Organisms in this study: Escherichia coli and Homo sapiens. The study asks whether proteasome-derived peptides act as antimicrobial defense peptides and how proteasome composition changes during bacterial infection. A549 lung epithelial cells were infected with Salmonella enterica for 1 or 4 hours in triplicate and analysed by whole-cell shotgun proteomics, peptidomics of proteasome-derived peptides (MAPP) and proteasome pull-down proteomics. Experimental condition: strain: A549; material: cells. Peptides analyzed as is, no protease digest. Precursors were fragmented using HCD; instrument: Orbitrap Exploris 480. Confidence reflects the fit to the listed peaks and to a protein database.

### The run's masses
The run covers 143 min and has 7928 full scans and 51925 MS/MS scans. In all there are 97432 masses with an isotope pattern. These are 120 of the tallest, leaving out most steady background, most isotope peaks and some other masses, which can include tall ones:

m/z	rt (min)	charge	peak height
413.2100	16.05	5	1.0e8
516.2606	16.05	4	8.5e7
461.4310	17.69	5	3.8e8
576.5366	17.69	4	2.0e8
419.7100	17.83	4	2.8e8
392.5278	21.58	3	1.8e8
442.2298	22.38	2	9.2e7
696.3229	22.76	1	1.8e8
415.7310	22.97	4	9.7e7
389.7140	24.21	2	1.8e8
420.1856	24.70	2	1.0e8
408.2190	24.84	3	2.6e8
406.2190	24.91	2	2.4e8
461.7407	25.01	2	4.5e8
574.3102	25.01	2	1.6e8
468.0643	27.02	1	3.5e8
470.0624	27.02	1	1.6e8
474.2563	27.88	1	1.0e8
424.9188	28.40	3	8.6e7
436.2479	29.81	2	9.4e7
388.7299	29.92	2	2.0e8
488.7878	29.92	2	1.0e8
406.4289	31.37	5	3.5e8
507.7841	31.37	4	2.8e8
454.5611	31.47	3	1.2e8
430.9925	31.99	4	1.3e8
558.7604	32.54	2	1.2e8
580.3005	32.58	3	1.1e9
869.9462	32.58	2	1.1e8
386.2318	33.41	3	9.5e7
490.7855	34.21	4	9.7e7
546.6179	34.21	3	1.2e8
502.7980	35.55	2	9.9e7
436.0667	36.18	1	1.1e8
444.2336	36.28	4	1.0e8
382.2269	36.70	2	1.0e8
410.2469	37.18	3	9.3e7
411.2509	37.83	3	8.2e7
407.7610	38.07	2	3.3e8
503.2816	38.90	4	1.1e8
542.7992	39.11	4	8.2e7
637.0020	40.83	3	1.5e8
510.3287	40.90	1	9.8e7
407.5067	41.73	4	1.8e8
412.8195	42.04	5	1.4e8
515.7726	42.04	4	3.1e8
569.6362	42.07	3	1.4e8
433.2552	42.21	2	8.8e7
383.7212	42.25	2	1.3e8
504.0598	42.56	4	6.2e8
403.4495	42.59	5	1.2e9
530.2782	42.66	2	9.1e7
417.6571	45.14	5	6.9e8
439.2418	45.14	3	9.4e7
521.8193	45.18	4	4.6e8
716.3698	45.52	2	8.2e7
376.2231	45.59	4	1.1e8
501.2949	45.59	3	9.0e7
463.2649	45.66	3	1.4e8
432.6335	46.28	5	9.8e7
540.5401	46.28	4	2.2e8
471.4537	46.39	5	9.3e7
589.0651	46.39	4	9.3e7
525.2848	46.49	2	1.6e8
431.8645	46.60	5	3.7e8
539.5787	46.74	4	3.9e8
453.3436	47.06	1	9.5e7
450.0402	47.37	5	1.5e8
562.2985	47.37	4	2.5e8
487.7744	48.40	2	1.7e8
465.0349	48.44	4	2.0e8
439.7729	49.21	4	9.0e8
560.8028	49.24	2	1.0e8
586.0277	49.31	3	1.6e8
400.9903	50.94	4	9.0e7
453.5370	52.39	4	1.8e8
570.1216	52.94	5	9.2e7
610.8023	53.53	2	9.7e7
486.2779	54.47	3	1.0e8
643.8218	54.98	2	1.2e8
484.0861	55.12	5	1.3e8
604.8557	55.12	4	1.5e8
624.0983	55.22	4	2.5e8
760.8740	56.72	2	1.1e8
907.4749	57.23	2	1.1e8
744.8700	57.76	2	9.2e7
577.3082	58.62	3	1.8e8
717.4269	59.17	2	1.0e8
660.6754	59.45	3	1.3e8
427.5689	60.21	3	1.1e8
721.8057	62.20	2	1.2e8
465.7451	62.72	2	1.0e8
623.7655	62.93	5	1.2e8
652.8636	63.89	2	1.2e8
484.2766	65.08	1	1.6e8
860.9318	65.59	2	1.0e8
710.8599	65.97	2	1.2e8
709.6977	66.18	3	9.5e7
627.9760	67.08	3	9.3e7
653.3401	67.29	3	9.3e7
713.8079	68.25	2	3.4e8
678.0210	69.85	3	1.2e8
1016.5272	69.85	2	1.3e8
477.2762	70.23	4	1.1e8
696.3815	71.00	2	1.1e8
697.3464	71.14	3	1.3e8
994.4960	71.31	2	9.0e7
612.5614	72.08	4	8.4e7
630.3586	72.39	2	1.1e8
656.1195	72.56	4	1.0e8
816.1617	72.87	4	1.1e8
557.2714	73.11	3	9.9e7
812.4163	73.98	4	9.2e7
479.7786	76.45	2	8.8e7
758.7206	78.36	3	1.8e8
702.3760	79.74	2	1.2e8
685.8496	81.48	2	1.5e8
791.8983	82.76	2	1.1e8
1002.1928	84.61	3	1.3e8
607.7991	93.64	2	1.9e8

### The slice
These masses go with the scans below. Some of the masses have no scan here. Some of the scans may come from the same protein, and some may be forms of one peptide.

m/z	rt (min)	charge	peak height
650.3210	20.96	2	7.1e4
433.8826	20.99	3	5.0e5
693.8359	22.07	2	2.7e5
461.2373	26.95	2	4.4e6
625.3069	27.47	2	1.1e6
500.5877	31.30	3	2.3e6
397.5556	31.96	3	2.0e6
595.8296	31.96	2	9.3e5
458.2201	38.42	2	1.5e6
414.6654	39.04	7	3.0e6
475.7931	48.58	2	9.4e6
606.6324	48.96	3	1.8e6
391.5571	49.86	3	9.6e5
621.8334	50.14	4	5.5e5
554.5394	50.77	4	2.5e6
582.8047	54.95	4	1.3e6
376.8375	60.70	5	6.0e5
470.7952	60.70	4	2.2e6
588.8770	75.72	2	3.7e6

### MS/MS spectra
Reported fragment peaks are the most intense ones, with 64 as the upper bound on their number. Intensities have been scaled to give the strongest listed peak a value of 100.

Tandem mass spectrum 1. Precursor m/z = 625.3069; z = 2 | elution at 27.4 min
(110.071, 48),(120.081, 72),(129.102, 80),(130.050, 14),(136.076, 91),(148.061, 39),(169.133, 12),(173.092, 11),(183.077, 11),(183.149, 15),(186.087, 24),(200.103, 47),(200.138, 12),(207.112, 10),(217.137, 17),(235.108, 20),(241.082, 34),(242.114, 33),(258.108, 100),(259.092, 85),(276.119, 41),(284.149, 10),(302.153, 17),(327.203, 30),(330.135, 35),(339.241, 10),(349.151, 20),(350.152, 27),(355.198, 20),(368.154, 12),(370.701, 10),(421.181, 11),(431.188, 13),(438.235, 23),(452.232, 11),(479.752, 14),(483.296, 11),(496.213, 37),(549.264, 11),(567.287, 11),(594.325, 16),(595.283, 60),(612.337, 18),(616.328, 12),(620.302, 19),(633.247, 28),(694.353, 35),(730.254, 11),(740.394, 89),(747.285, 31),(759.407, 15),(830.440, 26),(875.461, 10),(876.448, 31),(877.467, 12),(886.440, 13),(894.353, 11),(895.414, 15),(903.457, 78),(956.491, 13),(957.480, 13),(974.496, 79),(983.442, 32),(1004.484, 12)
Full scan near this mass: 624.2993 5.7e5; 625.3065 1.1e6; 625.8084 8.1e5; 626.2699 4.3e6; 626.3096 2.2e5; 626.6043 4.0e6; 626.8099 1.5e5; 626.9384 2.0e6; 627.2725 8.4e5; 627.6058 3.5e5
Call: SGPLKEQYAQE (very strong)
Assigned peaks: y1-H2O (130.050) | Y immonium (136.076) | y1 (148.061) | internal AQ (200.103) | internal YA-CO (207.112) | internal YA (235.108) | b3 (242.114) | y2-H2O (258.108) | y2-NH3 (259.092) | y2 (276.119) | a4 (327.203) | internal PLK (339.241) | b4 (355.198) | b7(2+) (370.701) | b8(2+) (452.232) | b5 (483.296) | internal KEQY (549.264) | b6-H2O (594.325) | b6 (612.337) | b7 (740.394) | internal PLKEQY (759.407) | a8 (875.461) | y7 (895.414) | b8 (903.457) | b9-H2O (956.491) | b9 (974.496)
Looks chimeric with: TEHQVVSSDFNSDTHSS (3+, m/z 626.27): b3 (368.154) | y4 (431.188) | b4 (496.213) | b5 (595.283) | y6 (633.247) | b6 (694.353) | b9 (983.442)

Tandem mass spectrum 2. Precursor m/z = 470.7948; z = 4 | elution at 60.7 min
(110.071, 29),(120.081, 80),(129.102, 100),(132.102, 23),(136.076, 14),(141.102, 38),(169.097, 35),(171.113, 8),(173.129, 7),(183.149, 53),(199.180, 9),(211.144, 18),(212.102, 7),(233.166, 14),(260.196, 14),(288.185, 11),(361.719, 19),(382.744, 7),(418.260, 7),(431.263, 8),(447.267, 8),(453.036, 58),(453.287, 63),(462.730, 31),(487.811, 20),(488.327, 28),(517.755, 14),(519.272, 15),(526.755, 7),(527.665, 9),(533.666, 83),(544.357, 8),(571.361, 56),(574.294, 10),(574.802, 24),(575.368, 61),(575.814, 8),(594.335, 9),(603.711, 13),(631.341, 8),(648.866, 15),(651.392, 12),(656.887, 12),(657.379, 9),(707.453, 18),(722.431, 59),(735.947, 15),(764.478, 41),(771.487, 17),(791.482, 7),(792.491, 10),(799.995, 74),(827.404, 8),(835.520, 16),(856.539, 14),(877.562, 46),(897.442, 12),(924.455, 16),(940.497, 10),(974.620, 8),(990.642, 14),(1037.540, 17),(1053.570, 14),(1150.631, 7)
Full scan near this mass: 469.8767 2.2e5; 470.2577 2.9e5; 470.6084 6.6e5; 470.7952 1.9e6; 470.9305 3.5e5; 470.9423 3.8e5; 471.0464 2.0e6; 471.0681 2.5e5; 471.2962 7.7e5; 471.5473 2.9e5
Call: APLGGAPRLVLLFSGKRK (very strong)
Assigned peaks: F immonium (120.081) | y1-H2O (129.102) | a2 (141.102) | b2 (169.097) | internal LG (171.113) | internal PL-CO (183.149) | internal PL (211.144) | y5(2+) (288.185) | y6(2+) (361.719) | y7(2+) (418.260) | y17(4+) (453.036) | y17(4+) M+1 (453.287) | y4 (488.327) | y15(3+) (533.666) | y16(3+) (571.361) | y5 (575.368) | y17(3+) (603.711) | y12(2+) (707.453) | y6 (722.431) | y14(2+) (771.487) | y15-NH3(2+) (791.482) | y15(2+) (799.995) | y7 (835.520) | y16(2+) (856.539)

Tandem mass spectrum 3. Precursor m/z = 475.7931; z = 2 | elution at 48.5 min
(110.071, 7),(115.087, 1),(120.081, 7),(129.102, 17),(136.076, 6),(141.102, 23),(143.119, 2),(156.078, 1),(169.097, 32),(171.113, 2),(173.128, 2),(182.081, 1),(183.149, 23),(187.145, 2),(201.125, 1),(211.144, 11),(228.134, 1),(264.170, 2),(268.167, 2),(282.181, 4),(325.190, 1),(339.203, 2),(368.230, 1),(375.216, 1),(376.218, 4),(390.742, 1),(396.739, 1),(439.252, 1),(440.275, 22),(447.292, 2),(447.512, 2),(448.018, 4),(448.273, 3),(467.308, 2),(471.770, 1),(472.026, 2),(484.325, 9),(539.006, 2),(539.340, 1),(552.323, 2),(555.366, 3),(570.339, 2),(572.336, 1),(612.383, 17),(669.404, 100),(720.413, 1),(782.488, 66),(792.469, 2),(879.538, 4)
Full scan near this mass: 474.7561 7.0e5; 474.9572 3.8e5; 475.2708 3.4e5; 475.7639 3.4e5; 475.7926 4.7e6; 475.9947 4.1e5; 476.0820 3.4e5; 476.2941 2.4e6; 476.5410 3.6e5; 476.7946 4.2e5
Call: APLGGAPRLV (very strong)
Assigned peaks: a2 (141.102) | internal LG-CO (143.119) | b2 (169.097) | internal LG (171.113) | internal PL-CO (183.149) | internal PL (211.144) | internal LGG (228.134) | b3-H2O (264.170) | internal PLG (268.167) | b3 (282.181) | internal PLGG (325.190) | b4 (339.203) | y9(2+) (440.275) | y4 (484.325) | y5 (555.366) | y6 (612.383) | y7 (669.404) | b8 (720.413) | y8 (782.488) | y9 (879.538)

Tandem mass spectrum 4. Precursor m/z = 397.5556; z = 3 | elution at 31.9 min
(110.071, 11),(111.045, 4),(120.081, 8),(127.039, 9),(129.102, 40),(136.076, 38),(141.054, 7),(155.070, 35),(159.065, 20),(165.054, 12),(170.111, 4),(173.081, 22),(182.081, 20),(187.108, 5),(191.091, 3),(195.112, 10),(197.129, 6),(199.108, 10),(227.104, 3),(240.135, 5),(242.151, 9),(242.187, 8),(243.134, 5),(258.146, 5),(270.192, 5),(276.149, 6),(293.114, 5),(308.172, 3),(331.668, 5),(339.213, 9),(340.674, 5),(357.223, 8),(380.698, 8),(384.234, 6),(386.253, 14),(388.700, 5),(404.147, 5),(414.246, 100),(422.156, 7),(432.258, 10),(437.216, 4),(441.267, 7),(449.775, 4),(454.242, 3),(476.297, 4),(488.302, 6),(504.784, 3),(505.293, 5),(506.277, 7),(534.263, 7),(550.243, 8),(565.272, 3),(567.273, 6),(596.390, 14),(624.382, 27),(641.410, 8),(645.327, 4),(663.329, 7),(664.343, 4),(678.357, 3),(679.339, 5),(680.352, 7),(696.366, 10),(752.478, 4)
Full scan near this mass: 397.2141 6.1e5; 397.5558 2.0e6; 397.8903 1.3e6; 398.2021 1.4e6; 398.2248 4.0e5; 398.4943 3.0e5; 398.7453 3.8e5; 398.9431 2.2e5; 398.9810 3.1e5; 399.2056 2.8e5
Call: RLSGPLKEQY (very strong)
Assigned peaks: Y immonium (136.076) | b3-H2O(2+) (170.111) | y1 (182.081) | internal KE-H2O (240.135) | internal LK (242.187) | internal KE (258.146) | b2 (270.192) | y2-NH3 (293.114) | b3-H2O (339.213) | b3 (357.223) | y6-NH3(2+) (380.698) | a4 (386.253) | b4 (414.246) | y3-NH3 (422.156) | b8-H2O(2+) (432.258) | b8(2+) (441.267) | b9(2+) (505.293) | y4 (567.273) | a6 (596.390) | b6 (624.382) | y5-NH3 (663.329) | b7 (752.478)

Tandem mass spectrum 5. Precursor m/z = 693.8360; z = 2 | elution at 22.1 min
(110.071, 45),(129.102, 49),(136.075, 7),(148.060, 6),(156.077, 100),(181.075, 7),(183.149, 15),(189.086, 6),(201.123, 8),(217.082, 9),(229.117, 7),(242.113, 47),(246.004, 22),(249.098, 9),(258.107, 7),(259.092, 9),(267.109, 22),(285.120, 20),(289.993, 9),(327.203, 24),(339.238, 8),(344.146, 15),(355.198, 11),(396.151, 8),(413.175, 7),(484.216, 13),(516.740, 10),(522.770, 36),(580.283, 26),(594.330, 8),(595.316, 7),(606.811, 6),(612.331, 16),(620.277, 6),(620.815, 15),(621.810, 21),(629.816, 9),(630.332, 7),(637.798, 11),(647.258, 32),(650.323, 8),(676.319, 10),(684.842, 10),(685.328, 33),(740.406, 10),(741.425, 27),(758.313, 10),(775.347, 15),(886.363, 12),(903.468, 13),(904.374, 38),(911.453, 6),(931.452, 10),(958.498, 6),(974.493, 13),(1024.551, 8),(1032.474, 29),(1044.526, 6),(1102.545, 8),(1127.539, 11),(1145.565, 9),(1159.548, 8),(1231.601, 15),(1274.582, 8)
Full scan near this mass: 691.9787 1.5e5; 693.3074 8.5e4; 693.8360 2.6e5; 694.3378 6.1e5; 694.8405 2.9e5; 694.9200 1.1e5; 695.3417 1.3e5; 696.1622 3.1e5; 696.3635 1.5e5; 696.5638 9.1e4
Compared with scan 1, the neutral mass is about 137.06 Da heavier. The peaks in common include scan 1's b3, b4, b6, b7, b8 and b9. Moved by the same mass: that scan's y1 to 285.120 (y2 here), y2 to 413.175 (y3 here), y7 to 1032.474 (y8 here).
Call: SGPLKEQYAQEH (very strong)
Assigned peaks: H immonium (110.071) | Y immonium (136.075) | y1 (156.077) | b3 (242.113) | internal EQ (258.107) | y2-H2O (267.109) | y2 (285.120) | a4 (327.203) | internal PLK (339.238) | b4 (355.198) | y3-NH3 (396.151) | y3 (413.175) | y4 (484.216) | y8(2+) (516.740) | b6-H2O (594.330) | b6-NH3 (595.316) | b6 (612.331) | y10(2+) (621.810) | y11(2+) (650.323) | precursor-H2O(2+) (684.842) | precursor-NH3(2+) (685.328) | b7 (740.406) | y6-NH3 (758.313) | y6 (775.347) | y7-H2O (886.363) | b8 (903.468) | y7 (904.374) | b9 (974.493) | y8 (1032.474) | b10 (1102.545) | y9-H2O (1127.539) | y9 (1145.565) | b11 (1231.601)

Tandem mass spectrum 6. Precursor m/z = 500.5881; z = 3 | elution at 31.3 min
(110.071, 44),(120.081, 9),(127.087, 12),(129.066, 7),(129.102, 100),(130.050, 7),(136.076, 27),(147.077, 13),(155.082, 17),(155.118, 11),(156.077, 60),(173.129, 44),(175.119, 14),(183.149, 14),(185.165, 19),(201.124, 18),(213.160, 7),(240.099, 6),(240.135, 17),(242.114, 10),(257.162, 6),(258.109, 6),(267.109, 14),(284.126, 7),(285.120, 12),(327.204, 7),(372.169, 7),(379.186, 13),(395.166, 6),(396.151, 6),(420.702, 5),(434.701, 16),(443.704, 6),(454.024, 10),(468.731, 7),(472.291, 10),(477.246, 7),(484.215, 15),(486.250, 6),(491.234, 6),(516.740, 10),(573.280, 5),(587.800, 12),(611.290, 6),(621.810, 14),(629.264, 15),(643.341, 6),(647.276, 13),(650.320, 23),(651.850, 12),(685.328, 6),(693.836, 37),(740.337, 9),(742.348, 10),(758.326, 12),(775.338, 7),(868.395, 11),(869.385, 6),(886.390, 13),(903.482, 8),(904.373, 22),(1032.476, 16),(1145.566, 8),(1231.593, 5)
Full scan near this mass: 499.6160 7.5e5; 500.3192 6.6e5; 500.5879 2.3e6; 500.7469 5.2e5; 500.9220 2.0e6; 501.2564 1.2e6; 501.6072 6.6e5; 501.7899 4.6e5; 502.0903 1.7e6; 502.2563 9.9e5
Compared with scan 5, this peptide measures about 113.09 Da heavier. Shared peaks include that scan's y4, y6, y7, y8, y8(2+), y9, y10(2+) and y11(2+).
Call: LSGPLKEQYAQEH (very strong)
Assigned peaks: H immonium (110.071) | internal GP-CO (127.087) | Y immonium (136.076) | internal GP (155.082) | y1 (156.077) | a2 (173.129) | b2 (201.124) | internal EQ-H2O (240.099) | b3-H2O (240.135) | internal SGP (242.114) | internal EQ (258.109) | y2-H2O (267.109) | y2 (285.120) | y3-H2O (395.166) | y3-NH3 (396.151) | y4 (484.215) | y8(2+) (516.740) | y9(2+) (573.280) | y10(2+) (621.810) | y5-H2O (629.264) | y5 (647.276) | y11(2+) (650.320) | y12-NH3(2+) (685.328) | y12(2+) (693.836) | y6 (775.338) | y7 (904.373) | y8 (1032.476) | y9 (1145.566)

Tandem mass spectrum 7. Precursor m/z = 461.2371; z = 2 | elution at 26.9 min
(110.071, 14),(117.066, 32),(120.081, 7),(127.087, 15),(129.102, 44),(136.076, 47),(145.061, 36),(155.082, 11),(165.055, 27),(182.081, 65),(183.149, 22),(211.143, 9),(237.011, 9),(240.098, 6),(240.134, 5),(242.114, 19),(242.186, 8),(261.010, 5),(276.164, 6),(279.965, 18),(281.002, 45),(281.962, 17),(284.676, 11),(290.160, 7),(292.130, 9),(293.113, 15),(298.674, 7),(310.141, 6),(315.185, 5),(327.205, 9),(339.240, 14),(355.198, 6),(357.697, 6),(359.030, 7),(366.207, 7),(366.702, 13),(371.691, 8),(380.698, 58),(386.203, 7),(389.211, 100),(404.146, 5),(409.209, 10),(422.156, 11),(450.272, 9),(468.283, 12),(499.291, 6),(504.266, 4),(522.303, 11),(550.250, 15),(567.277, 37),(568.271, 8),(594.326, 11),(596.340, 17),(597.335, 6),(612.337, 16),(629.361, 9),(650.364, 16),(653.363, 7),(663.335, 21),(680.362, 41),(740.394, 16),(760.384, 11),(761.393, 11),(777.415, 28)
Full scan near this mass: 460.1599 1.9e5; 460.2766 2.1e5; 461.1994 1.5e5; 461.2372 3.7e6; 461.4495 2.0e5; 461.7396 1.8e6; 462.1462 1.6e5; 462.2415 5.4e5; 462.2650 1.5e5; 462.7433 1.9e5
Compared with scan 4, the neutral mass is about 269.19 Da lighter. Shared peaks include scan 4's y1 and y4. Shifted by that mass: that scan's b4 to 145.061 (b2 here), b6 to 355.198 (b4 here).
Call: SGPLKEQY (very strong)
Assigned peaks: a2 (117.066) | internal GP-CO (127.087) | Y immonium (136.076) | b2 (145.061) | internal GP (155.082) | y1 (182.081) | internal PL-CO (183.149) | internal PL (211.143) | b3 (242.114) | internal LK (242.186) | y2-H2O (292.130) | y2-NH3 (293.113) | y2 (310.141) | a4 (327.205) | internal PLK (339.240) | b4 (355.198) | y6-NH3(2+) (380.698) | internal KEQ (386.203) | y6(2+) (389.211) | y7-NH3(2+) (409.209) | y3-NH3 (422.156) | internal PLKE (468.283) | internal LKEQ (499.291) | y4-NH3 (550.250) | y4 (567.277) | b6-H2O (594.326) | internal PLKEQ (596.340) | b6 (612.337) | y5-NH3 (663.335) | y5 (680.362) | b7 (740.394) | y6-NH3 (760.384) | y6 (777.415)

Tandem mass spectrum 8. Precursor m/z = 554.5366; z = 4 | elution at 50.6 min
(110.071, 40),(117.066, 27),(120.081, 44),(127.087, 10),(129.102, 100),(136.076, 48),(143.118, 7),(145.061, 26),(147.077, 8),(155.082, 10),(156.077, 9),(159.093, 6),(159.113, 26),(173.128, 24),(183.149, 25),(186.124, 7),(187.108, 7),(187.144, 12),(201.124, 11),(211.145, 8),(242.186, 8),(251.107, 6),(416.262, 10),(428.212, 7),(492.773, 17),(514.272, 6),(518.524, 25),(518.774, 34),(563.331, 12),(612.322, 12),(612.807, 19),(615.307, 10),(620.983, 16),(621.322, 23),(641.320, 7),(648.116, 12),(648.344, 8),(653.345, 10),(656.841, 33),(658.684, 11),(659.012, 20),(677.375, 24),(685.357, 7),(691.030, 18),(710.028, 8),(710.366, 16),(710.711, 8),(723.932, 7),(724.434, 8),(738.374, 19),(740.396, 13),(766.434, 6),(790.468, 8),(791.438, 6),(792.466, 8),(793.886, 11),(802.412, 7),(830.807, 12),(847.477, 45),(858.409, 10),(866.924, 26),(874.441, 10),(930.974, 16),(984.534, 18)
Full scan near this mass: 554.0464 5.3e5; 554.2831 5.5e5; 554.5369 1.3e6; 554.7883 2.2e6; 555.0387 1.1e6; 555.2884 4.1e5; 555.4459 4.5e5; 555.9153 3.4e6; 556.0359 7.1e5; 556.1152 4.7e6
Compared with scan 5, the neutral mass is about 828.46 Da heavier. The peaks in common include that scan's b7. Shifted by that mass, divided by the ion's charge: scan 5's y1 to 984.534 (y8 here), y8(2+) to 930.974 (y15(2+) here).
Call: SGPLKEQYAQEHGLNFQRL (very strong)
Assigned peaks: H immonium (110.071) | a2 (117.066) | F immonium (120.081) | internal GP-CO (127.087) | Y immonium (136.076) | b2 (145.061) | internal GP (155.082) | internal PL-CO (183.149) | internal PL (211.145) | internal LK (242.186) | y3 (416.262) | y8(2+) (492.773) | y17(4+) (518.524) | y17(4+) M+1 (518.774) | y4 (563.331) | y10-H2O(2+) (612.322) | y10-NH3(2+) (612.807) | y15(3+) (620.983) | y10(2+) (621.322) | y11(2+) (656.841) | y16(3+) (658.684) | y5 (677.375) | y17(3+) (691.030) | y18(3+) (710.028) | y18(3+) M+1 (710.366) | y12(2+) (738.374) | b7 (740.396) | y6 (790.468) | y13-NH3(2+) (793.886) | y13(2+) (802.412) | y7 (847.477) | y14-NH3(2+) (858.409) | y14(2+) (866.924) | y15(2+) (930.974) | y8 (984.534)

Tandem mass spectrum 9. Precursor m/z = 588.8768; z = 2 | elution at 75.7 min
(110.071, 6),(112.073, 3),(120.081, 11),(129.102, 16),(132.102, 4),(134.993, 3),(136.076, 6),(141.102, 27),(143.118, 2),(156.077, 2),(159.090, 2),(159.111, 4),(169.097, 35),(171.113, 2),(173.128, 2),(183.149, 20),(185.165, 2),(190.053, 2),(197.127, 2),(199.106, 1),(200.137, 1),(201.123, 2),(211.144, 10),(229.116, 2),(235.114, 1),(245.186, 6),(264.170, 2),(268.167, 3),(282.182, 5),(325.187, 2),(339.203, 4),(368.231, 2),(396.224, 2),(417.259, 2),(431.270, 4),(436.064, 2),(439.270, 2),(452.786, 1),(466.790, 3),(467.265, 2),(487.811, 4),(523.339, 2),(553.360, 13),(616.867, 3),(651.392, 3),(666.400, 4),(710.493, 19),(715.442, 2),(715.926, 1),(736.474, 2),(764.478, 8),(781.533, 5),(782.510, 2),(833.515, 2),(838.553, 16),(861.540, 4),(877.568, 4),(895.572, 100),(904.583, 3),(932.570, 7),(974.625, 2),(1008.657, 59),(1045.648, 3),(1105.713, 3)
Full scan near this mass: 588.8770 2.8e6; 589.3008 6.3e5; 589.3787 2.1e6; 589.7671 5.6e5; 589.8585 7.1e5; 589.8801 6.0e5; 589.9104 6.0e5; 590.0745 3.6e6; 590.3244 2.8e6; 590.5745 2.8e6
Compared with scan 3, the neutral mass is about 226.17 Da heavier. Recurring here: that scan's b2, b3 and b4. Moved by the same mass: scan 3's y4 to 710.493 (y6 here), y5 to 781.533 (y7 here), y6 to 838.553 (y8 here), y7 to 895.572 (y9 here), y8 to 1008.657 (y10 here).
Call: APLGGAPRLVLL (very strong)
Assigned peaks: y1 (132.102) | a2 (141.102) | internal LG-CO (143.118) | b2 (169.097) | internal LG (171.113) | internal PL-CO (183.149) | internal PL (211.144) | y2 (245.186) | b3-H2O (264.170) | internal PLG (268.167) | b3 (282.182) | internal PLGG (325.187) | b4 (339.203) | a5 (368.231) | b5 (396.224) | b9(2+) (417.259) | a6 (439.270) | b10(2+) (466.790) | b6 (467.265) | y11(2+) (553.360) | y6 (710.493) | y7 (781.533) | y8 (838.553) | y9 (895.572) | b10 (932.570) | y10 (1008.657) | b11 (1045.648) | y11 (1105.713)

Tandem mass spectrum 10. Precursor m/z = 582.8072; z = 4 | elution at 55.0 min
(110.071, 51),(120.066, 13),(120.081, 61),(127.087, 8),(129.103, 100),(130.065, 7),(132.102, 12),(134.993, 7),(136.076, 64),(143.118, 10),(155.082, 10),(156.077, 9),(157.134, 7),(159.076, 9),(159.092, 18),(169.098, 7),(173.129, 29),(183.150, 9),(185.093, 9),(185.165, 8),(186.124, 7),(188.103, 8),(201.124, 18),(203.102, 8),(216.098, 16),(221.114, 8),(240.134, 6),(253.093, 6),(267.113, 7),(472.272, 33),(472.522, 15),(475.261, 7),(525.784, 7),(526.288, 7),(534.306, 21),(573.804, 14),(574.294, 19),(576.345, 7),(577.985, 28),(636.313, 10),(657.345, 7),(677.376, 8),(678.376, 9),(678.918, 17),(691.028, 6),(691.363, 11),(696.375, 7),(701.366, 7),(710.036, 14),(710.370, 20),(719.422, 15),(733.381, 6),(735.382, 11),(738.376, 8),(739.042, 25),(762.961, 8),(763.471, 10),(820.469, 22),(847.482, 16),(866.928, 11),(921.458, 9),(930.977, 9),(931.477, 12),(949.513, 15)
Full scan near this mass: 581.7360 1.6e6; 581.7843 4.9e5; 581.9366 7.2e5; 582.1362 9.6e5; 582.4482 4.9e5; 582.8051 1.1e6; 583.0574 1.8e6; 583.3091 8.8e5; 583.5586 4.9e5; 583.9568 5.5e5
Against scan 8, this peptide measures about 113.08 Da heavier. Shared peaks include that scan's y5, y7, y12(2+), y14(2+), y15(2+), y17(3+) and y18(3+).
Call: LSGPLKEQYAQEHGLNFQRL (strong)
Assigned peaks: H immonium (110.071) | F immonium (120.081) | y1 (132.102) | Y immonium (136.076) | a2 (173.129) | b2 (201.124) | b3-H2O (240.134) | y5 (677.376) | y17(3+) (691.028) | y17(3+) M+1 (691.363) | y18(3+) (710.036) | y18(3+) M+1 (710.370) | y12(2+) (738.376) | y19(3+) (739.042) | y7 (847.482) | y14(2+) (866.928) | y15(2+) (930.977) | y15(2+) M+1 (931.477)

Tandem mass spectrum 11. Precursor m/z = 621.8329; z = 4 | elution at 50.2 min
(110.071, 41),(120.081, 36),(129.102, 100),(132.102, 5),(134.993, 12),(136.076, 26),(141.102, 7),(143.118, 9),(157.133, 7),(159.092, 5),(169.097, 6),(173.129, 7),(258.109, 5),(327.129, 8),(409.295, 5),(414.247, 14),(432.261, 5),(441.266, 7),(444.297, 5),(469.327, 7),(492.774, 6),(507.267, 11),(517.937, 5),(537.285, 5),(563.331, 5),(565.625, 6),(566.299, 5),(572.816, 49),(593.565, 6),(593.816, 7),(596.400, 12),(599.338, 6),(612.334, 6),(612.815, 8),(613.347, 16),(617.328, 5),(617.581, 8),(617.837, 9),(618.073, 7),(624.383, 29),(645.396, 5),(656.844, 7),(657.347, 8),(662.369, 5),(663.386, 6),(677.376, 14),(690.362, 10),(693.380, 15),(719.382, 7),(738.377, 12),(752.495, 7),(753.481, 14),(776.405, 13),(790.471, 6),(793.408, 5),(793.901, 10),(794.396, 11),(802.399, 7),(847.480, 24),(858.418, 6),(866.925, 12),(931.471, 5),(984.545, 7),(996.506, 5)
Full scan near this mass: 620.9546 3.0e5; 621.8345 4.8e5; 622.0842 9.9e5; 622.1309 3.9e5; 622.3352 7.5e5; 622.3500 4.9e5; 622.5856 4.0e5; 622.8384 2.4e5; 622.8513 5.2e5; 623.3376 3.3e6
Relative to scan 10, this peptide measures about 156.10 Da heavier. Recurring here: that scan's y1, y5, y7, y12(2+) and y14(2+).
Call: RLSGPLKEQYAQEHGLNFQRL (very strong)
Assigned peaks: H immonium (110.071) | F immonium (120.081) | y1 (132.102) | Y immonium (136.076) | internal EQ (258.109) | b4 (414.247) | b8-H2O(2+) (432.261) | b8(2+) (441.266) | y8(2+) (492.774) | y4 (563.331) | b15(3+) (565.625) | y10-NH3(2+) (612.815) | b11-H2O(2+) (613.347) | precursor-H2O(4+) (617.328) | precursor-NH3(4+) (617.581) | precursor-NH3(4+) M+1 (617.837) | b6 (624.383) | y11(2+) (656.844) | y11(2+) M+1 (657.347) | y5 (677.376) | b18(3+) (690.362) | y12(2+) (738.377) | y13-H2O(2+) (793.408) | y13(2+) (802.399) | y7 (847.480) | y14-NH3(2+) (858.418) | y14(2+) (866.925) | y8 (984.545)

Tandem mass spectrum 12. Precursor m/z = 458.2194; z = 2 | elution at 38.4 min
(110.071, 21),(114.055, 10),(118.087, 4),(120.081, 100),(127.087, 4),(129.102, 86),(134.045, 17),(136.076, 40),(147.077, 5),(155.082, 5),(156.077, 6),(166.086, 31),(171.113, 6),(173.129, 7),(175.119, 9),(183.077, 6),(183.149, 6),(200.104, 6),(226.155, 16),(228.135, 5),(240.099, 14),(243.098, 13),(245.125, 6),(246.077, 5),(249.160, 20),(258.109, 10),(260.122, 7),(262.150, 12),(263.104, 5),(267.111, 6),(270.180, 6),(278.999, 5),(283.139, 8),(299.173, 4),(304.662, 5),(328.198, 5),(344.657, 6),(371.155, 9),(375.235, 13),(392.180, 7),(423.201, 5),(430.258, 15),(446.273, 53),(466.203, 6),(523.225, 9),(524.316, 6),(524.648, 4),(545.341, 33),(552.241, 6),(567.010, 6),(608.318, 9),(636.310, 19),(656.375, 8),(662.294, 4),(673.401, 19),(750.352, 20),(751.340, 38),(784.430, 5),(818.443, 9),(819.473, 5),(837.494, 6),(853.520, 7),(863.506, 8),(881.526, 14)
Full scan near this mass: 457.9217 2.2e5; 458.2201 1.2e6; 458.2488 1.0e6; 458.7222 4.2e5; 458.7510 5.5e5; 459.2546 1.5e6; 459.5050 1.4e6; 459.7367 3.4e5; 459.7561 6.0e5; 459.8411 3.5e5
Call: AQEHGLNF (strong)
Assigned peaks: H immonium (110.071) | F immonium (120.081) | y1 (166.086) | b2-NH3 (183.077) | b2 (200.104) | y2-NH3 (263.104) | b4 (466.203) | b5 (523.225) | a6 (608.318) | b6 (636.310) | b7 (750.352)

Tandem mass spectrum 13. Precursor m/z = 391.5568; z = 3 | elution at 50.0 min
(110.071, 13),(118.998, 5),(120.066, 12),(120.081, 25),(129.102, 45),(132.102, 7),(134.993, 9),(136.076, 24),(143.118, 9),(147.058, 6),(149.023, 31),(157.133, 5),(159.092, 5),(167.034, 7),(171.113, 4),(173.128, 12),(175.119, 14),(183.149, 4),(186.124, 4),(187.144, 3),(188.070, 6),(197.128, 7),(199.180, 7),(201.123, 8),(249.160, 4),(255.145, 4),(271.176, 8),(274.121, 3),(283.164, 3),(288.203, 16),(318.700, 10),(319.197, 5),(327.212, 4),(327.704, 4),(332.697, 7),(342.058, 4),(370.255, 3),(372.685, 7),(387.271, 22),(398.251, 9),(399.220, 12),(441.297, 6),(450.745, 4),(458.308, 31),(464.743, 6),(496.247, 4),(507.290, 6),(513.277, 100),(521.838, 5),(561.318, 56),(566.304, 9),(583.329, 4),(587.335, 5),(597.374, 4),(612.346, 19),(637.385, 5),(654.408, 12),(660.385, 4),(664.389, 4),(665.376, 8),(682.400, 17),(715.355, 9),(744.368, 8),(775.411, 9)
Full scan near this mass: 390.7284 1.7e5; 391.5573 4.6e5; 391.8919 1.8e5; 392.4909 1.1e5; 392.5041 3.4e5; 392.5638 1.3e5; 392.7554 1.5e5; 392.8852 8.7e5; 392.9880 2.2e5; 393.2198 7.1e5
Call: RLGADVCAVLR (very strong)
Assigned peaks: internal LG-CO (143.118) | internal LG (171.113) | y1 (175.119) | y2-NH3 (271.176) | internal VCA (274.121) | y2 (288.203) | b3 (327.212) | a4 (370.255) | y3 (387.271) | b4 (398.251) | y4 (458.308) | b5-NH3 (496.247) | b5 (513.277) | y5 (561.318) | b6 (612.346) | y6 (660.385) | b7 (715.355) | y7 (775.411)

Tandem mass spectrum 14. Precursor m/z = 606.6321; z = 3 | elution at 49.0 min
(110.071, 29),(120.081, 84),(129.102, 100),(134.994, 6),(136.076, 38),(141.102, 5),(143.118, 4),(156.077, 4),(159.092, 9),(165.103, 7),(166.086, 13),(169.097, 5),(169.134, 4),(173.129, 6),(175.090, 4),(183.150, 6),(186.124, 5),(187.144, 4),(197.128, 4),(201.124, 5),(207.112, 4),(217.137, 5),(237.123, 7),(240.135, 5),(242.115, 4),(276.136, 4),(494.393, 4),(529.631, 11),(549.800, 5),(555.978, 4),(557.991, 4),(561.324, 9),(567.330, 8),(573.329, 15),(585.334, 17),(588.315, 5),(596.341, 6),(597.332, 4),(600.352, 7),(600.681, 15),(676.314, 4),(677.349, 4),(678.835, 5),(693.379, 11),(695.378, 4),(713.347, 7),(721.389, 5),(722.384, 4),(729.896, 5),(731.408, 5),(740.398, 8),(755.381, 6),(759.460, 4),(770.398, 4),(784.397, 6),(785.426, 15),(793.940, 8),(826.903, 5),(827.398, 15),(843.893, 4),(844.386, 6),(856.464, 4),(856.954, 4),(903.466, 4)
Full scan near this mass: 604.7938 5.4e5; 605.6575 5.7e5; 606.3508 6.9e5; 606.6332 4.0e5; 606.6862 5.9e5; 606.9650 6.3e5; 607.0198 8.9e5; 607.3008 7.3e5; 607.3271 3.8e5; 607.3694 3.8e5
Against scan 5, this peptide measures about 431.22 Da heavier. Shared peaks include that scan's b3, b7 and b8. Shifted by that mass: scan 5's y3 to 844.386 (y7 here).
Call: SGPLKEQYAQEHGLNF (strong)
Assigned peaks: H immonium (110.071) | F immonium (120.081) | Y immonium (136.076) | y1 (166.086) | b3 (242.115) | internal PLKEQ (596.341) | b12-NH3(2+) (676.314) | b13(2+) (713.347) | b7-H2O (722.384) | b7 (740.398) | b15(2+) (826.903) | y7 (844.386) | b8 (903.466)

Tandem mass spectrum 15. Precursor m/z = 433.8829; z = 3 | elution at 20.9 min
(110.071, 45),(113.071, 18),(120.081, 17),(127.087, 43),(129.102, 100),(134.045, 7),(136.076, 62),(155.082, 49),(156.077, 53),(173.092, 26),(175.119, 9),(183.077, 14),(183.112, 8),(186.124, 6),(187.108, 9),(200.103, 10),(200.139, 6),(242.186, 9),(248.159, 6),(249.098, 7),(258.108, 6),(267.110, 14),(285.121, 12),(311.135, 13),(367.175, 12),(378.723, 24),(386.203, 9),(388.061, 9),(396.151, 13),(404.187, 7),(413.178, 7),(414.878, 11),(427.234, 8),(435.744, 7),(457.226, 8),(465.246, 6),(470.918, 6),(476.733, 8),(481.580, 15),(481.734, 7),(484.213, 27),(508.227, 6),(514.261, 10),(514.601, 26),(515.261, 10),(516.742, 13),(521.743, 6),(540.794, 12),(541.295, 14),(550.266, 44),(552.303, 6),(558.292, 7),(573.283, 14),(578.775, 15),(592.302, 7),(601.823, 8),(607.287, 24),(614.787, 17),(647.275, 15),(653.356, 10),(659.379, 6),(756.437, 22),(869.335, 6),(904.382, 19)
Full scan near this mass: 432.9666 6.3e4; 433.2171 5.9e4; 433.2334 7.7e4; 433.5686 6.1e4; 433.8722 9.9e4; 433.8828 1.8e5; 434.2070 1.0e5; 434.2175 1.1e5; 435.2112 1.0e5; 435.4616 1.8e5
Against scan 5, this peptide measures about 87.03 Da lighter. The peaks in common include that scan's y1, y2, y3, y4, y7 and y8(2+). Shifted by that mass: scan 5's b3 to 155.082 (b2 here).
Call: GPLKEQYAQEH (very strong)
Assigned peaks: H immonium (110.071) | a2 (127.087) | Y immonium (136.076) | b2 (155.082) | y1 (156.077) | y2-H2O (267.110) | y2 (285.121) | internal KEQ (386.203) | y3-NH3 (396.151) | y3 (413.178) | y10(3+) (414.878) | y4 (484.213) | y8-NH3(2+) (508.227) | y8(2+) (516.742) | y9(2+) (573.283) | y5 (647.275) | b6 (653.356) | y7 (904.382)

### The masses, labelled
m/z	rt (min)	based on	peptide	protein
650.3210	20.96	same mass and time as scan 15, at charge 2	GPLKEQYAQEH	PMVK
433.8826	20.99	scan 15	GPLKEQYAQEH	PMVK
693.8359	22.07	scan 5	SGPLKEQYAQEH	PMVK
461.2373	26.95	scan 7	SGPLKEQY	PMVK
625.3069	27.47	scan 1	SGPLKEQYAQE	PMVK
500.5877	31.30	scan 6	LSGPLKEQYAQEH	PMVK
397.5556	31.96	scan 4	RLSGPLKEQY	PMVK
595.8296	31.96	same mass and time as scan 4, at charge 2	RLSGPLKEQY	PMVK
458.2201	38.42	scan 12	AQEHGLNF	PMVK
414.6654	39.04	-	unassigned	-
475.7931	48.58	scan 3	APLGGAPRLV	PMVK
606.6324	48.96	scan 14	SGPLKEQYAQEHGLNF	PMVK
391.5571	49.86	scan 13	RLGADVCAVLR	PMVK
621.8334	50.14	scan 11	RLSGPLKEQYAQEHGLNFQRL	PMVK
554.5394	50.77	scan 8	SGPLKEQYAQEHGLNFQRL	PMVK
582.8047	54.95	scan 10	LSGPLKEQYAQEHGLNFQRL	PMVK
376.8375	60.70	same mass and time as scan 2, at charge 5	APLGGAPRLVLLFSGKRK	PMVK
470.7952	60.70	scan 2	APLGGAPRLVLLFSGKRK	PMVK
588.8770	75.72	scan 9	APLGGAPRLVLL	PMVK

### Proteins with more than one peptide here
- Scans 1, 2, 3, 4, 5, 6, 7, 8, 9, 10, 11, 12, 13, 14 and 15: 15 peptides of Phosphomevalonate kinase (PMVK, Q15126). These scans cover residues 2-19 and 32-62 of its 192 residues.